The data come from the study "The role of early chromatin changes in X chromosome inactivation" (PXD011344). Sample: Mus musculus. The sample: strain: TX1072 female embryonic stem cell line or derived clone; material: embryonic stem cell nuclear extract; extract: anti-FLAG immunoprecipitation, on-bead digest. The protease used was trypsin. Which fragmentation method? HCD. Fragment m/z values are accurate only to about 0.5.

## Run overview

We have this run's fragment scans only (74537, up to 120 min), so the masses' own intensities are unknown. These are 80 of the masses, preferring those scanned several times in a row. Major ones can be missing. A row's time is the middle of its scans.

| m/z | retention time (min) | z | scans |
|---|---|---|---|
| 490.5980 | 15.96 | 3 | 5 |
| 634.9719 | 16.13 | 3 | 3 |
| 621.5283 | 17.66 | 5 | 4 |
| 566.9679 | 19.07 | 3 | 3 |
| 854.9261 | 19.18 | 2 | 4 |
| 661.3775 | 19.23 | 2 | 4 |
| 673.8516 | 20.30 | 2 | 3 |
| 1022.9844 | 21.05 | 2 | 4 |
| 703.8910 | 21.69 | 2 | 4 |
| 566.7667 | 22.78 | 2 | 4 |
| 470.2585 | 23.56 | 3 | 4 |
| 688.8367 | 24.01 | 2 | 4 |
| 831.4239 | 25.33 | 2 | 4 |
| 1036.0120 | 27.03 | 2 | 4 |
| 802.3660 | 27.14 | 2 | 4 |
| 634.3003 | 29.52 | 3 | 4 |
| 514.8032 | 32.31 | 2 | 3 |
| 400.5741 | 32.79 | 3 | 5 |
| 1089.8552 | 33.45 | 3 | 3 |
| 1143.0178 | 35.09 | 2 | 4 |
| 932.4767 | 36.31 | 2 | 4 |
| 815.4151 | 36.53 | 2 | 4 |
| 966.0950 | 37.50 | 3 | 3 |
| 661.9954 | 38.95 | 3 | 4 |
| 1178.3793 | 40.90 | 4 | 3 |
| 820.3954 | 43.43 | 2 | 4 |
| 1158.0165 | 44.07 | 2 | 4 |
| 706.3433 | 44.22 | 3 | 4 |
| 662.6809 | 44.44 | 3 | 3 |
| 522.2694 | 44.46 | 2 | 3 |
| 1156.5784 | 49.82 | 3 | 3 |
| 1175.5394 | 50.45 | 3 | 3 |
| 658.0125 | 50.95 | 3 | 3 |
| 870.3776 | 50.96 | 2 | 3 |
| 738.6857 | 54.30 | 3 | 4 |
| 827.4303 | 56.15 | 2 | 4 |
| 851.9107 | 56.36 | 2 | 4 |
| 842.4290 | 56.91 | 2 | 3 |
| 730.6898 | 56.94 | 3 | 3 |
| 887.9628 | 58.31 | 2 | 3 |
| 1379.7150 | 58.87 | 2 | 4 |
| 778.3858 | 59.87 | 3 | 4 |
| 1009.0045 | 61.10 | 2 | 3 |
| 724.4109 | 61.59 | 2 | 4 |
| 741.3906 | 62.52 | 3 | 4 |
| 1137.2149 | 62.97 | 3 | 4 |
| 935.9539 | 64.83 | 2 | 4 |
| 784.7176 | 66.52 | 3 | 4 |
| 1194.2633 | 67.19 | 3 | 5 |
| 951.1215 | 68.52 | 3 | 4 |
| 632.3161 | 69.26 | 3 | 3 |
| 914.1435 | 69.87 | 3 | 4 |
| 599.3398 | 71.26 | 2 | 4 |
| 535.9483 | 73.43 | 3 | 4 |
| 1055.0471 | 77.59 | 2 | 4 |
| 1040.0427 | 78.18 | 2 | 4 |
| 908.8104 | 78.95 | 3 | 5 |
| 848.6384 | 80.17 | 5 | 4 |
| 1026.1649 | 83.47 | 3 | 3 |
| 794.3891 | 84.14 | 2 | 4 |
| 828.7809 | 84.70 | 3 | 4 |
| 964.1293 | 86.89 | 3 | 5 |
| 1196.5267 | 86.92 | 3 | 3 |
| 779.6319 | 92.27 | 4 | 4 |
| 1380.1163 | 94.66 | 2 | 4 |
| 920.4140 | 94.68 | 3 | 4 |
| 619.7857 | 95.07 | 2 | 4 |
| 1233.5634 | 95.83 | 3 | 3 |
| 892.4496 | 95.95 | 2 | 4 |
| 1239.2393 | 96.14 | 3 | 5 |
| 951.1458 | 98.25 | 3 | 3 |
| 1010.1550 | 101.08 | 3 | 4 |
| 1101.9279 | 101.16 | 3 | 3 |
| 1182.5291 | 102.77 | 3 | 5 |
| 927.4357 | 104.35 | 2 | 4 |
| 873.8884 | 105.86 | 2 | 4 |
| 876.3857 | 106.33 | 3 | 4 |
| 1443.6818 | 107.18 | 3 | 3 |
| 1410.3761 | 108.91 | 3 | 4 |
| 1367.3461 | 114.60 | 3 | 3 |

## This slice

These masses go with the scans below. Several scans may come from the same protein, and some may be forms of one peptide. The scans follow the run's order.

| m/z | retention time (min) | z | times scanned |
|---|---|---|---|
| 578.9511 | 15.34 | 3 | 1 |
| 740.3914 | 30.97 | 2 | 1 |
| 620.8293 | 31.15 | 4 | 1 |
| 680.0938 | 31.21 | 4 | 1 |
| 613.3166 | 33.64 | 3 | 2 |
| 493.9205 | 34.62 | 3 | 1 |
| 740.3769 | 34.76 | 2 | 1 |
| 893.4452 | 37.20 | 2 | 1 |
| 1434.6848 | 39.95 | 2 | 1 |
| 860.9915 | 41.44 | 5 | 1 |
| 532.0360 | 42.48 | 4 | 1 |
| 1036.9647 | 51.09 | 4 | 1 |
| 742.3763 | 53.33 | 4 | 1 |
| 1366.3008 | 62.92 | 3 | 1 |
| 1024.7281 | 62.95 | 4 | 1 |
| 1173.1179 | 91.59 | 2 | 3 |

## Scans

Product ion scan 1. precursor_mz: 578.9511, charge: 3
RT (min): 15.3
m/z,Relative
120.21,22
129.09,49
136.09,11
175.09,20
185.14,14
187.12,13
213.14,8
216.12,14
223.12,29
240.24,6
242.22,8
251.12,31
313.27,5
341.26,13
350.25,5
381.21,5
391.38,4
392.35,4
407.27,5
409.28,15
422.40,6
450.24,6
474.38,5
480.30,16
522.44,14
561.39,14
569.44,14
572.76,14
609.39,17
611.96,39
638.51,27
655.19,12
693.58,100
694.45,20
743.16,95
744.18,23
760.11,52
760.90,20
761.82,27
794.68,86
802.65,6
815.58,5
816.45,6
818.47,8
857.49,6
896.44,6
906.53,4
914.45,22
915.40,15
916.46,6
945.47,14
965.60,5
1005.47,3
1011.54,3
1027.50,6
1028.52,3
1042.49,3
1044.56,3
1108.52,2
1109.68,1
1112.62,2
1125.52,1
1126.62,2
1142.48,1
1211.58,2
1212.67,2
Fragment assignments:
mz,ion
175.09,y1
409.28,y3
480.30,y4
609.39,y5
965.60,y8
561.39,y9(2+)
611.96,y10(2+)
693.58,y11(2+)
743.16,y12(2+)
794.68,y13(2+)
251.12,b2
350.25,b3
1027.50,b8
1126.62,b9
474.38,y8-H2O(2+)
1108.52,b9-H2O
223.12,a2
120.21,immonium F
136.09,immonium Y
1028.52,b8 13C
1109.68,b9-H2O 13C
Assignment: FCVYTRQEVEAPHR, high
Protein: Protein Shroom2 (Shroom2, A2ALU4)

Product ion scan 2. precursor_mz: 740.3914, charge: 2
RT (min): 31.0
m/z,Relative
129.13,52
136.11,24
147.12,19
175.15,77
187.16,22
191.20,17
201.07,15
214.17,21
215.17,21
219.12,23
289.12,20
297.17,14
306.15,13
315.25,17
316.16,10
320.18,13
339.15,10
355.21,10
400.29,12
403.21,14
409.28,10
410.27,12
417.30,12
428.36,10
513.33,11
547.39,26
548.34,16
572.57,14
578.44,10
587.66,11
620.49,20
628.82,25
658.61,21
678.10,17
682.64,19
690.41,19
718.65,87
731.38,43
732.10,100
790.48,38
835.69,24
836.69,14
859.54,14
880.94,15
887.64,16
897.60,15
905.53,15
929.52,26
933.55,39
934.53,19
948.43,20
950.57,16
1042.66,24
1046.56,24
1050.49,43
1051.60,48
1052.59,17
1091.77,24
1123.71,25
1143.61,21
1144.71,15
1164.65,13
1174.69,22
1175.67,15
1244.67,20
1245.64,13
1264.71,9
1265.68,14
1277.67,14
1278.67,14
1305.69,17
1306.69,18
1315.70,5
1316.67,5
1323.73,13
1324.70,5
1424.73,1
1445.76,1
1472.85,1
Fragment assignments:
mz,ion
175.15,y1
306.15,y2
547.39,y4
790.48,y6
219.12,b2
320.18,b3
690.41,b6
933.55,b8
1046.56,b9
1174.69,b10
1305.69,b11
417.30,y3-NH3
929.52,y7-NH3
1042.66,y8-NH3
1244.67,y10-NH3
1315.70,y11-NH3
201.07,b2-H2O
403.21,b4-H2O
191.20,a2
905.53,a8
731.38,precursor-H2O(2+)
934.53,b8 13C
1175.67,b10 13C
1245.64,y10-NH3 13C
1306.69,b11 13C
Assignment: FATTLRNEIQMR, high
Protein: Protein Shroom2 (Shroom2, A2ALU4)

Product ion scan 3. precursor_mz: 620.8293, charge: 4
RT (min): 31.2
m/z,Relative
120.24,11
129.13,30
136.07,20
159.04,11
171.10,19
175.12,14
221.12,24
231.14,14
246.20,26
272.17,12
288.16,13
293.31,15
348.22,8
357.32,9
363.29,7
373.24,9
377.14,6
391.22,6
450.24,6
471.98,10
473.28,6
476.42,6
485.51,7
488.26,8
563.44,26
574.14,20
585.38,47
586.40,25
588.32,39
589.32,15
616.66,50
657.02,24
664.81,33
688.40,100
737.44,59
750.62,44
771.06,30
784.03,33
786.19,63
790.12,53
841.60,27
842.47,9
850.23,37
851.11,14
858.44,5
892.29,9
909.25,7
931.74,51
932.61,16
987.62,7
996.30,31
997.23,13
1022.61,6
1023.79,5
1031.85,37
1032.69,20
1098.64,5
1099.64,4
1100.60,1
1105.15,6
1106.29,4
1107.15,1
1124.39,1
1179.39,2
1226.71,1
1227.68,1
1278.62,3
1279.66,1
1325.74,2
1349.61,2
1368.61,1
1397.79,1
Fragment assignments:
mz,ion
175.12,y1
246.20,y2
488.26,y4
585.38,y5
293.31,y5(2+)
841.60,y7
485.51,y8(2+)
1098.64,y9
1226.71,y10
471.98,y11(3+)
750.62,y12(2+)
786.19,y13(2+)
850.23,y14(2+)
931.74,y15(2+)
996.30,y16(2+)
664.81,y16(3+)
1031.85,y17(2+)
688.40,y17(3+)
1105.15,y18(2+)
737.44,y18(3+)
771.06,y19(3+)
790.12,y20(3+)
171.10,b2
272.17,b3
1022.61,y17-H2O(2+)
391.22,a4
357.32,y6(2+) or y3-H2O
616.66,precursor-H2O(4+)
120.24,immonium F
136.07,immonium Y
159.04,immonium W
842.47,y7 13C
1099.64,y9 13C
Assignment: LGTFAEYQASWKEQKKPLEAR, high
Protein: Protein Shroom2 (Shroom2, A2ALU4)

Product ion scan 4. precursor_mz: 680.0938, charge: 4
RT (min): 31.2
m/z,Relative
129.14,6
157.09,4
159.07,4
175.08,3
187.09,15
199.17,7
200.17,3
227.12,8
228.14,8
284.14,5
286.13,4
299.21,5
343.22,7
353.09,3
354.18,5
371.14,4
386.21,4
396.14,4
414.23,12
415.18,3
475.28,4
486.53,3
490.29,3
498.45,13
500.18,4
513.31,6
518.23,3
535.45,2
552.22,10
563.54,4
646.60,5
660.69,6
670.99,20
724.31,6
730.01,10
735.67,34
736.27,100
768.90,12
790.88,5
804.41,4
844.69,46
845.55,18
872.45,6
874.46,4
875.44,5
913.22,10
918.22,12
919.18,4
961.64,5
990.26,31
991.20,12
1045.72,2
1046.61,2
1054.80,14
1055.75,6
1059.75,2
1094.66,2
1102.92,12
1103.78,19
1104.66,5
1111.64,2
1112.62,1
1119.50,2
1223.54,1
Fragment assignments:
mz,ion
175.08,y1
475.28,y4
1111.64,y9
918.22,y15(2+)
961.64,y16(2+)
990.26,y17(2+)
1054.80,y18(2+)
1102.92,y19(2+)
735.67,y19(3+)
768.90,y20(3+)
187.09,b2
286.13,b3
343.22,b4
414.23,b5
513.31,b6
157.09,y1-H2O
730.01,y19-H2O(3+)
396.14,b5-H2O
159.07,a2
844.69,y14(2+) or y23(3+)
415.18,b5 13C
1112.62,y9 13C
Assignment: ADVGAVPEGSFPSTYKEHLKEAQTR, high
Protein: Protein Shroom2 (Shroom2, A2ALU4)

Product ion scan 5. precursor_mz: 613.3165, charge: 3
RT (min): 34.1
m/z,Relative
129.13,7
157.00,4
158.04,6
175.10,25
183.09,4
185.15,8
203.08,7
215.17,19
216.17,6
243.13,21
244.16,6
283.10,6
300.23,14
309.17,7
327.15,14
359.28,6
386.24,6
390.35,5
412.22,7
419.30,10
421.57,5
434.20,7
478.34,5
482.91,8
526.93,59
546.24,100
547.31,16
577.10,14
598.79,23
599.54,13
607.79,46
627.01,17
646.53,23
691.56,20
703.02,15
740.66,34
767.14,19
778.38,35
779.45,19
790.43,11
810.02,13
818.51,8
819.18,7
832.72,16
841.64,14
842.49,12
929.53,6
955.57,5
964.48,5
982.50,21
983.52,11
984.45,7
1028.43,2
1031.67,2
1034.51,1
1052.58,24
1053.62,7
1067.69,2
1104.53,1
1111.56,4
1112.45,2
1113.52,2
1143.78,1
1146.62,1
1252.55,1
Compared with scan 2, this peptide measures about 358.16 Da heavier. Recurring here: that scan's y1 and y6. Moved by the same mass: that scan's b2 to 577.10 (b5 here).
Fragment assignments:
mz,ion
175.10,y1
434.20,y3
790.43,y6
421.57,y10(3+)
740.66,y12(2+)
818.51,y13(2+)
546.24,y13(3+)
203.08,b2
359.28,b3
577.10,b5
390.35,b7(2+)
646.53,b11(2+)
703.02,b12(2+)
767.14,b13(2+)
832.72,b14(2+)
157.00,y1-H2O
158.04,y1-NH3
929.53,y7-NH3
185.15,b2-H2O
Assignment: SDRFATTLRNEIQMR, high
Protein: Protein Shroom2 (Shroom2, A2ALU4)

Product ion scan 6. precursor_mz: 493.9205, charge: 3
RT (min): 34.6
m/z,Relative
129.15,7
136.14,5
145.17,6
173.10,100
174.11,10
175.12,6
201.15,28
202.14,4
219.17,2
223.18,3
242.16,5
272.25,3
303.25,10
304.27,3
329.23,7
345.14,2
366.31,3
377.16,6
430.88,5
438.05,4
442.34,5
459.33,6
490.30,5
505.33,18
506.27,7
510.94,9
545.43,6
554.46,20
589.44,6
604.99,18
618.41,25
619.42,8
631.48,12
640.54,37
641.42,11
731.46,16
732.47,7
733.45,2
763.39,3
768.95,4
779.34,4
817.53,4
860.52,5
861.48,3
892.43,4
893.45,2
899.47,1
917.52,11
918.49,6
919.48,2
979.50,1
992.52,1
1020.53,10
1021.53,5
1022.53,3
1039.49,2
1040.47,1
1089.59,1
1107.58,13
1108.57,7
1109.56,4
Fragment assignments:
mz,ion
303.25,y2
505.33,y4
618.41,y5
731.46,y6
860.52,y7
430.88,y7(2+)
917.52,y8
459.33,y8(2+)
1020.53,y9
510.94,y9(2+)
1107.58,y10
554.46,y10(2+)
604.99,y11(2+)
640.54,y12(2+)
201.15,b2
272.25,b3
589.44,b12(2+)
129.15,y1-H2O
631.48,y12-H2O(2+)
442.34,b5-H2O
173.10,a2
506.27,y4 13C
619.42,y5 13C
732.47,y6 13C
861.48,y7 13C
918.49,y8 13C
1021.53,y9 13C
1108.57,y10 13C
Assignment: SLATSCGEILSDRK, high
Protein: Protein Shroom2 (Shroom2, A2ALU4)

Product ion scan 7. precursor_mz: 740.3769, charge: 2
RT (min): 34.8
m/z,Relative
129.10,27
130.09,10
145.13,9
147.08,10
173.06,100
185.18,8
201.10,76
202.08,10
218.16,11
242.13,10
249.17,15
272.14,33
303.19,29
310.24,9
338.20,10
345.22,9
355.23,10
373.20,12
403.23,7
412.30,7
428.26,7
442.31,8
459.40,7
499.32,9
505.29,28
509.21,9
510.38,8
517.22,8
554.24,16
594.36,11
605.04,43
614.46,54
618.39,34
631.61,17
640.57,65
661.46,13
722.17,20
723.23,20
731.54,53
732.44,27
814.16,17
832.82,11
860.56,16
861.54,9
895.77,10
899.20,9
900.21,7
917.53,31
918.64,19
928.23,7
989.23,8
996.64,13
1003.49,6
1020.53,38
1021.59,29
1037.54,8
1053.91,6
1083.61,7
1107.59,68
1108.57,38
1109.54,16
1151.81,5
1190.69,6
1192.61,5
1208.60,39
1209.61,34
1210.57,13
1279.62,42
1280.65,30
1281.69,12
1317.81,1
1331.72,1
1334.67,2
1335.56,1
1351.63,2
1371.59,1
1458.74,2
The same neutral mass as scan 6, in a different charge state and at about the same time. Shared peaks include scan 6's y7, y8, y8(2+), y9, y10, y10(2+), y11(2+) and y12(2+).
Fragment assignments:
mz,ion
147.08,y1
303.19,y2
505.29,y4
618.39,y5
860.56,y7
917.53,y8
459.40,y8(2+)
1020.53,y9
1107.59,y10
554.24,y10(2+)
1208.60,y11
605.04,y11(2+)
1279.62,y12
640.57,y12(2+)
201.10,b2
272.14,b3
373.20,b4
129.10,y1-H2O
1003.49,y9-NH3
1190.69,y11-H2O
355.23,b4-H2O
442.31,b5-H2O
173.06,a2
345.22,a4
861.54,y7 13C
918.64,y8 13C
1021.59,y9 13C
1108.57,y10 13C
1209.61,y11 13C
1280.65,y12 13C
Assignment: SLATSCGEILSDRK, high
Protein: Protein Shroom2 (Shroom2, A2ALU4)

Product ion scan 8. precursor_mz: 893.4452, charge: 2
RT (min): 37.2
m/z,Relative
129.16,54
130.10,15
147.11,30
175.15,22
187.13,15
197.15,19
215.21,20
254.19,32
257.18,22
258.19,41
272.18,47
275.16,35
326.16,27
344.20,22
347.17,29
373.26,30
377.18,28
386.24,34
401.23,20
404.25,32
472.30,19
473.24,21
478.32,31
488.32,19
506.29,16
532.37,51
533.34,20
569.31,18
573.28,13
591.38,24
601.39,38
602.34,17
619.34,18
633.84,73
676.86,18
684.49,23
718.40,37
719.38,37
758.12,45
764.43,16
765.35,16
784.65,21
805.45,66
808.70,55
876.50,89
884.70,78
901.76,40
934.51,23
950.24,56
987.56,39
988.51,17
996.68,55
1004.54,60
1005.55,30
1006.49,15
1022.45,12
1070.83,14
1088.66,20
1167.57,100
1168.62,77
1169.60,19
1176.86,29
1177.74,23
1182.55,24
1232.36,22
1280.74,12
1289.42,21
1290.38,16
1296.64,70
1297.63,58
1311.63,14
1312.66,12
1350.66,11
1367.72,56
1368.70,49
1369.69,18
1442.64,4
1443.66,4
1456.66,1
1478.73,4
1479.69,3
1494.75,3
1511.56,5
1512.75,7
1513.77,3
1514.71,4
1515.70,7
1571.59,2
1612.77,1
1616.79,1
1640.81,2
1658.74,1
Relative to scan 3, the neutral mass is about 694.41 Da lighter. The peaks in common include that scan's b3. Moved by the same mass, divided by the ion's charge: scan 3's y7 to 147.11 (y1 here), y9 to 404.25 (y3 here), y10 to 532.37 (y4 here), y17(2+) to 684.49 (y11(2+) here), y18(2+) to 758.12 (y12(2+) here).
Fragment assignments:
mz,ion
147.11,y1
275.16,y2
404.25,y3
532.37,y4
718.40,y5
805.45,y6
876.50,y7
1004.54,y8
1167.57,y9
1296.64,y10
1367.72,y11
684.49,y11(2+)
1514.71,y12
758.12,y12(2+)
808.70,y13(2+)
272.18,b3
619.34,b6
1511.56,b13
129.16,y1-H2O
257.18,y2-H2O
258.19,y2-NH3
386.24,y3-H2O
1350.66,y11-NH3
254.19,b3-H2O
401.23,b4-H2O
472.30,b5-H2O
473.24,b5-NH3
601.39,b6-H2O
764.43,b7-H2O
1494.75,b13-NH3
591.38,a6
884.70,precursor-H2O(2+)
533.34,y4 13C
602.34,b6-H2O 13C
1005.55,y8 13C
1168.62,y9 13C
1297.63,y10 13C
1368.70,y11 13C
Assignment: LGTFAEYQASWKEQK, high
Protein: Protein Shroom2 (Shroom2, A2ALU4)

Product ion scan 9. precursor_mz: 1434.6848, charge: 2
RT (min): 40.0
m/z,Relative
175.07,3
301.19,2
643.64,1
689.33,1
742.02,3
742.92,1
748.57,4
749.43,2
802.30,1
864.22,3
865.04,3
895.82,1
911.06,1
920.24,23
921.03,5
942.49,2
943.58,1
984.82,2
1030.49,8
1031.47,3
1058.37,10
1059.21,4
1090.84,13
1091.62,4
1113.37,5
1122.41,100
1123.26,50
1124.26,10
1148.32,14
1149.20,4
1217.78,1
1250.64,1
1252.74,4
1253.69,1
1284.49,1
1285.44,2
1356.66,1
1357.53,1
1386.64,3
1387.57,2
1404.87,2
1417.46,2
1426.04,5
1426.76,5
Fragment assignments:
mz,ion
175.07,y1
942.49,y7
920.24,y15(2+)
1090.84,y18(2+)
1148.32,y19(2+)
301.19,b2
802.30,b7
1030.49,b9
1386.64,b13
943.58,y7 13C
1031.47,b9 13C
1387.57,b13 13C
Assignment: YHSADDILDAGLDQQQRPQYIHER, fairly high
Protein: Protein Shroom2 (Shroom2, A2ALU4)

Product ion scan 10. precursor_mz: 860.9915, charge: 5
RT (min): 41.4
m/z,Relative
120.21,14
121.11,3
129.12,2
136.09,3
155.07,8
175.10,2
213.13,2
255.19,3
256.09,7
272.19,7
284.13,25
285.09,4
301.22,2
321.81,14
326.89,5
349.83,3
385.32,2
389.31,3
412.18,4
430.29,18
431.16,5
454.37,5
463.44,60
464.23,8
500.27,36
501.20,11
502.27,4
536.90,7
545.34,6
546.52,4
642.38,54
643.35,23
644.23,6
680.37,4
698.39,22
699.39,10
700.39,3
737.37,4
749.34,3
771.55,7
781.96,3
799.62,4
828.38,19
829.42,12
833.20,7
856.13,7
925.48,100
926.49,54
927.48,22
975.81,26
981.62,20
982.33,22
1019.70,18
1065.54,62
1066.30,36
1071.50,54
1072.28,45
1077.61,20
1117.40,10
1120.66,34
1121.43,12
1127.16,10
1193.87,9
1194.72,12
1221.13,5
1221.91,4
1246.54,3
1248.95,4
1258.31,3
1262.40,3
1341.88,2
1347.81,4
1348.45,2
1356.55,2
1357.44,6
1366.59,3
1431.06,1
Fragment assignments:
mz,ion
175.10,y1
430.29,y4
545.34,y5
642.38,y6
321.81,y6(2+)
771.55,y7
828.38,y8
925.48,y9
463.44,y9(2+)
536.90,y10(2+)
1246.54,y12
385.32,b3
500.27,b4
698.39,b6
349.83,b6(2+)
1193.87,b21(2+)
412.18,y4-H2O
1127.16,b20-H2O(2+)
129.12,a1
120.21,immonium F
136.09,immonium Y
431.16,y4 13C
501.20,b4 13C
643.35,y6 13C
699.39,b6 13C
829.42,y8 13C
926.49,y9 13C
Assignment: RDLDPTPADQYSGPSEHRTFDHSASSSLSSFPGEPDSAPR, fairly high
Protein: Protein Shroom2 (Shroom2, A2ALU4)

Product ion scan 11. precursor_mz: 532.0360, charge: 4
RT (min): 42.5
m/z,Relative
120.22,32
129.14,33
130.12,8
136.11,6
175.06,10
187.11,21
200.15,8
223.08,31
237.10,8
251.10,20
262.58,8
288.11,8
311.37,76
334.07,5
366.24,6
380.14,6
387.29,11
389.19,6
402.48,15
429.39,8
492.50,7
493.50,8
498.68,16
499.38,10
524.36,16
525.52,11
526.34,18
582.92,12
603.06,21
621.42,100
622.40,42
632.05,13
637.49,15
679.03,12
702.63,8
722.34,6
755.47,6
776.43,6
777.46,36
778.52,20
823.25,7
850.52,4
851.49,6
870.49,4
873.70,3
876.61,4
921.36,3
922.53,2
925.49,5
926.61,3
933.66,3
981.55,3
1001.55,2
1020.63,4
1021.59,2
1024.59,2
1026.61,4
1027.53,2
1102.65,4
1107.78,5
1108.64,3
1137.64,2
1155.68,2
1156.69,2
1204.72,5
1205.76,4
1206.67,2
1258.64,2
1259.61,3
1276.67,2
Fragment assignments:
mz,ion
175.06,y1
288.11,y2
387.29,y3
524.36,y4
621.42,y5
311.37,y5(2+)
777.46,y7
876.61,y8
933.66,y9
1020.63,y10
1107.78,y11
1204.72,y12
603.06,y12(2+)
402.48,y12(3+)
702.63,y14(2+)
823.25,y17(2+)
873.70,y18(2+)
582.92,y18(3+)
251.10,b2
380.14,b3
722.34,b7
850.52,b8
921.36,b9
223.08,a2
120.22,immonium F
622.40,y5 13C
778.52,y7 13C
1021.59,y10 13C
1108.64,y11 13C
Assignment: FCETGLAKAPSSGVGVPHVLR, high
Protein: Protein Shroom2 (Shroom2, A2ALU4)

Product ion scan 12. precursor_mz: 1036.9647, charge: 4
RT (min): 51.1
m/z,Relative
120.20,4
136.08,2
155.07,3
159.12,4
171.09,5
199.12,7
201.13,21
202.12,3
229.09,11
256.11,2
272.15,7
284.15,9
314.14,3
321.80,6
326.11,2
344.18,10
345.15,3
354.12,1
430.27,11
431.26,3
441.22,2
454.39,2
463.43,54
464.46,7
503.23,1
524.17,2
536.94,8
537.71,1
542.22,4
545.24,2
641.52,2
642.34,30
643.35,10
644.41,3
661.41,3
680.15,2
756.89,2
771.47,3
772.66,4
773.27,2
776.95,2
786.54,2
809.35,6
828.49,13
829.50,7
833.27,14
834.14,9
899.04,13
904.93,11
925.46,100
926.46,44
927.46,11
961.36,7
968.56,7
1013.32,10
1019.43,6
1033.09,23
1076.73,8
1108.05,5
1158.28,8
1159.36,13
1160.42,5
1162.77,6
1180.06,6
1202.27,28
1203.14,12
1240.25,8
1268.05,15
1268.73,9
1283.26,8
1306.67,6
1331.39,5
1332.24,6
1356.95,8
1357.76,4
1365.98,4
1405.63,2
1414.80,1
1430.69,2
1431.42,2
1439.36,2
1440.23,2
Against scan 10, the neutral mass is about 156.09 Da lighter. The peaks in common include that scan's y5, y6, y6(2+), y7, y8, y9, y9(2+) and y10(2+). Shifted by that mass: that scan's b3 to 229.09 (b2 here), b4 to 344.18 (b3 here), b6 to 542.22 (b5 here).
Fragment assignments:
mz,ion
272.15,y2
430.27,y4
545.24,y5
642.34,y6
321.80,y6(2+)
771.47,y7
828.49,y8
925.46,y9
463.43,y9(2+)
536.94,y10(2+)
1159.36,y11
1202.27,y34(3+)
1268.05,y36(3+)
229.09,b2
344.18,b3
441.22,b4
542.22,b5
1306.67,b24(2+)
201.13,a2
120.20,immonium F
136.08,immonium Y
431.26,y4 13C
643.35,y6 13C
829.50,y8 13C
926.46,y9 13C
1160.42,y11 13C
Assignment: DLDPTPADQYSGPSEHRTFDHSASSSLSSFPGEPDSAPR, fairly high
Protein: Protein Shroom2 (Shroom2, A2ALU4)

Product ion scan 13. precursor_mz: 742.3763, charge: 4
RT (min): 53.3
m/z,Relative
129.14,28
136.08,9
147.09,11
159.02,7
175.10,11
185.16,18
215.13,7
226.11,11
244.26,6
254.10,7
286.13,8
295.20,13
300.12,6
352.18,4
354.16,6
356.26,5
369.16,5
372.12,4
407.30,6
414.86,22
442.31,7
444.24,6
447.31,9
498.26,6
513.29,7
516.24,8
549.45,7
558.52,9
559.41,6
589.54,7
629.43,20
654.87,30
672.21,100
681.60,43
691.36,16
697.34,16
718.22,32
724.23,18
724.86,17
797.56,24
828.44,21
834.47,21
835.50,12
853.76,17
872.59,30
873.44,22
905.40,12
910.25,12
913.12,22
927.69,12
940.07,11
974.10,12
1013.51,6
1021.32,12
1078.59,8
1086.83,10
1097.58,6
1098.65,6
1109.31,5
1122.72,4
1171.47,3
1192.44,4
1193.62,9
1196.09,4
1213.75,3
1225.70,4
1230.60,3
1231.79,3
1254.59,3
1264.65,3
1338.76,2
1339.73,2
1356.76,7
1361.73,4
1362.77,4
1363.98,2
Fragment assignments:
mz,ion
175.10,y1
447.31,y4
691.36,y6
828.44,y7
414.86,y7(2+)
1361.73,y12
853.76,y15(2+)
910.25,y16(2+)
974.10,y17(2+)
1086.83,y19(2+)
724.86,y19(3+)
797.56,y21(3+)
872.59,y23(3+)
185.16,b2
352.18,b3
724.23,b6
1362.77,b12
1013.51,b18(2+)
254.10,b3-H3PO4
697.34,b7-H3PO4
1021.32,b19-H3PO4(2+)
718.22,precursor-H3PO4(4+)
Assignment: SPS(ph)PQFAPQKLTDKPPLLIHEDNSAR, fairly high
Protein: Protein Shroom2 (Shroom2, A2ALU4)

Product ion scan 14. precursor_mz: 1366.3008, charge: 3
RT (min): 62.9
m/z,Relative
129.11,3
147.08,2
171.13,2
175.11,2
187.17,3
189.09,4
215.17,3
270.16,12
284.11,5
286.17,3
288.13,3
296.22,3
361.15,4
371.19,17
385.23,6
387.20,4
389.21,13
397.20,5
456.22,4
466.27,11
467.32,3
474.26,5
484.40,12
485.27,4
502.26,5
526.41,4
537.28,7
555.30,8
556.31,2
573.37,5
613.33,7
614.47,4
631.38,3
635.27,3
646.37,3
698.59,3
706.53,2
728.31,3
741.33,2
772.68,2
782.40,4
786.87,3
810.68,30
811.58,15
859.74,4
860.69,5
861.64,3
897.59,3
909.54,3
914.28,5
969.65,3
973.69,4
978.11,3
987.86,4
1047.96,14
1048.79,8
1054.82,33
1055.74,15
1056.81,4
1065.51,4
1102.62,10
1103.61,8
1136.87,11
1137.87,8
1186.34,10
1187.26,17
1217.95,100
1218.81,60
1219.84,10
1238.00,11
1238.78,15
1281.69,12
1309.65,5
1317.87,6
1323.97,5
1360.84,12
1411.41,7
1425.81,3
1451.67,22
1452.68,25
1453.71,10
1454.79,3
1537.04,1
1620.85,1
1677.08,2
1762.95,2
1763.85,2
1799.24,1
Fragment assignments: none
Assignment: not identified

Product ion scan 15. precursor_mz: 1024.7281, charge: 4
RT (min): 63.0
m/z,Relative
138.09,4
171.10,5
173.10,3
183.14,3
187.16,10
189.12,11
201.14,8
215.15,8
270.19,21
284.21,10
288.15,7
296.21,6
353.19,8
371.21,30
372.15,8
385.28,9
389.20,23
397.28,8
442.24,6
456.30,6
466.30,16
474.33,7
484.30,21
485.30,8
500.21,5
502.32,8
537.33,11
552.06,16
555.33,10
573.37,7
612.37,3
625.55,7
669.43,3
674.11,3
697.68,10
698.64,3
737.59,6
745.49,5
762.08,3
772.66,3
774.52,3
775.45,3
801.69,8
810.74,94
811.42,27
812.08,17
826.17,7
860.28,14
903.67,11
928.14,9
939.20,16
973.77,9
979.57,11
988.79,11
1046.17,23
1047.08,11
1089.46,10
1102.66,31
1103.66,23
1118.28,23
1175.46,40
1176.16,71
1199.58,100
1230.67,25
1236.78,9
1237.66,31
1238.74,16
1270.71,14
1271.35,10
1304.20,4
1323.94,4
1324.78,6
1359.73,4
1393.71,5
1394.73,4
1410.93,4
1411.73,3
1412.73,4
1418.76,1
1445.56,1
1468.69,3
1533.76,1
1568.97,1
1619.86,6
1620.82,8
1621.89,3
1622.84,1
Fragment assignments:
mz,ion
397.28,y3
1102.66,y9
552.06,y9(2+)
625.55,y10(2+)
1393.71,y12
697.68,y12(2+)
762.08,y13(2+)
1619.86,y14
810.74,y14(2+)
860.28,y15(2+)
1237.66,y22(2+)
1323.94,y24(2+)
1410.93,y26(2+)
979.57,y27(3+)
1046.17,y29(3+)
1118.28,y31(3+)
1175.46,y33(3+)
1236.78,y35(3+)
189.12,b2
288.15,b3
389.20,b4
502.32,b5
573.37,b6
745.49,b8
812.08,b17(2+)
171.10,b2-H2O
270.19,b3-H2O
371.21,b4-H2O
484.30,b5-H2O
555.33,b6-H2O
612.37,b7-H2O
474.33,a5
372.15,b4-H2O 13C
485.30,b5-H2O 13C
1103.66,y9 13C
1394.73,y12 13C
Assignment: STVTLAGDSEAEDCAGDWRADVGAVPEGSFPSTYKEHLK, high
Protein: Protein Shroom2 (Shroom2, A2ALU4)

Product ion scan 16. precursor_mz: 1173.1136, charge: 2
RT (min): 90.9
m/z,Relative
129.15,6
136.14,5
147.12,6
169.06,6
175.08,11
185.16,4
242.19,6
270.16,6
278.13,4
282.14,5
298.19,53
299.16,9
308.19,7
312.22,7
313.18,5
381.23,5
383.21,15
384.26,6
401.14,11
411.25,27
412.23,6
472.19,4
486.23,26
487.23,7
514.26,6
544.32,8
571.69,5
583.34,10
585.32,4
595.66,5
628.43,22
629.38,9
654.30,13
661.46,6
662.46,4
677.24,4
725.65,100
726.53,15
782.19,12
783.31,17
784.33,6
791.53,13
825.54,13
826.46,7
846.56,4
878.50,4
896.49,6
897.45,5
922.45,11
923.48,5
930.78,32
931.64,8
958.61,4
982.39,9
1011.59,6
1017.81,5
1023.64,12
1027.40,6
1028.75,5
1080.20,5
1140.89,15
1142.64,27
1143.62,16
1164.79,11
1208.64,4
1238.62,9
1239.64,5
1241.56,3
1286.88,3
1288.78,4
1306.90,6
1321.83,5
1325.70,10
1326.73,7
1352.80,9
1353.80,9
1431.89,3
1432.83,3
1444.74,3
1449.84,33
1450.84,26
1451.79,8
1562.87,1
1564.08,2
Fragment assignments:
mz,ion
147.12,y1
958.61,y8
1142.64,y10
628.43,y11(2+)
1352.80,y12
1449.84,y13
725.65,y13(2+)
1562.87,y14
782.19,y14(2+)
846.56,y15(2+)
930.78,y17(2+)
982.39,y18(2+)
1017.81,y19(2+)
312.22,b3
383.21,b4
486.23,b5
583.34,b6
654.30,b7
783.31,b8
896.49,b9
1444.74,b15
129.15,y1-H2O
242.19,y2-H2O
1238.62,y11-NH3
1431.89,y13-H2O
1432.83,y13-NH3
878.50,b9-H2O
487.23,b5 13C
784.33,b8 13C
897.45,b9 13C
1143.62,y10 13C
1239.64,y11-NH3 13C
1353.80,y12 13C
1450.84,y13 13C
Assignment: (pyro)-QSLACPAELPPLPSGLERDQIK, high
Protein: Protein Shroom2 (Shroom2, A2ALU4)

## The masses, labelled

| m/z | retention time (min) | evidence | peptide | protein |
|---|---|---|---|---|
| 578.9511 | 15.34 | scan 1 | FCVYTRQEVEAPHR | Shroom2 |
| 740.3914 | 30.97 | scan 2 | FATTLRNEIQMR | Shroom2 |
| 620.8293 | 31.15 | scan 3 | LGTFAEYQASWKEQKKPLEAR | Shroom2 |
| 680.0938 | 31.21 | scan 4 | ADVGAVPEGSFPSTYKEHLKEAQTR | Shroom2 |
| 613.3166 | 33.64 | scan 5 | SDRFATTLRNEIQMR | Shroom2 |
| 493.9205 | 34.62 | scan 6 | SLATSCGEILSDRK | Shroom2 |
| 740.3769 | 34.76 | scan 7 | SLATSCGEILSDRK | Shroom2 |
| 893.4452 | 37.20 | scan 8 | LGTFAEYQASWKEQK | Shroom2 |
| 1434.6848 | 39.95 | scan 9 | YHSADDILDAGLDQQQRPQYIHER | Shroom2 |
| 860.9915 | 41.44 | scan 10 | RDLDPTPADQYSGPSEHRTFDHSASSSLSSFPGEPDSAPR | Shroom2 |
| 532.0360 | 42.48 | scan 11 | FCETGLAKAPSSGVGVPHVLR | Shroom2 |
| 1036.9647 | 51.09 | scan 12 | DLDPTPADQYSGPSEHRTFDHSASSSLSSFPGEPDSAPR | Shroom2 |
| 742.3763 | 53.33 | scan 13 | SPS(ph)PQFAPQKLTDKPPLLIHEDNSAR | Shroom2 |
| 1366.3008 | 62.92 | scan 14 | unlabelled | - |
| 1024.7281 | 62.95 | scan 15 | STVTLAGDSEAEDCAGDWRADVGAVPEGSFPSTYKEHLK | Shroom2 |
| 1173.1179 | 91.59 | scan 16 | (pyro)-QSLACPAELPPLPSGLERDQIK | Shroom2 |

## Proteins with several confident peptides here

- Scans 1, 2, 3, 4, 5, 6, 7, 8, 9, 10, 11, 12, 13, 15 and 16: 14 peptides of Protein Shroom2 (Shroom2, A2ALU4). These scans cover residues 645-659, 668-711, 721-781, 881-894, 908-928, 933-956, 1041-1066, 1097-1118 and 1130-1143 of its 1481 residues.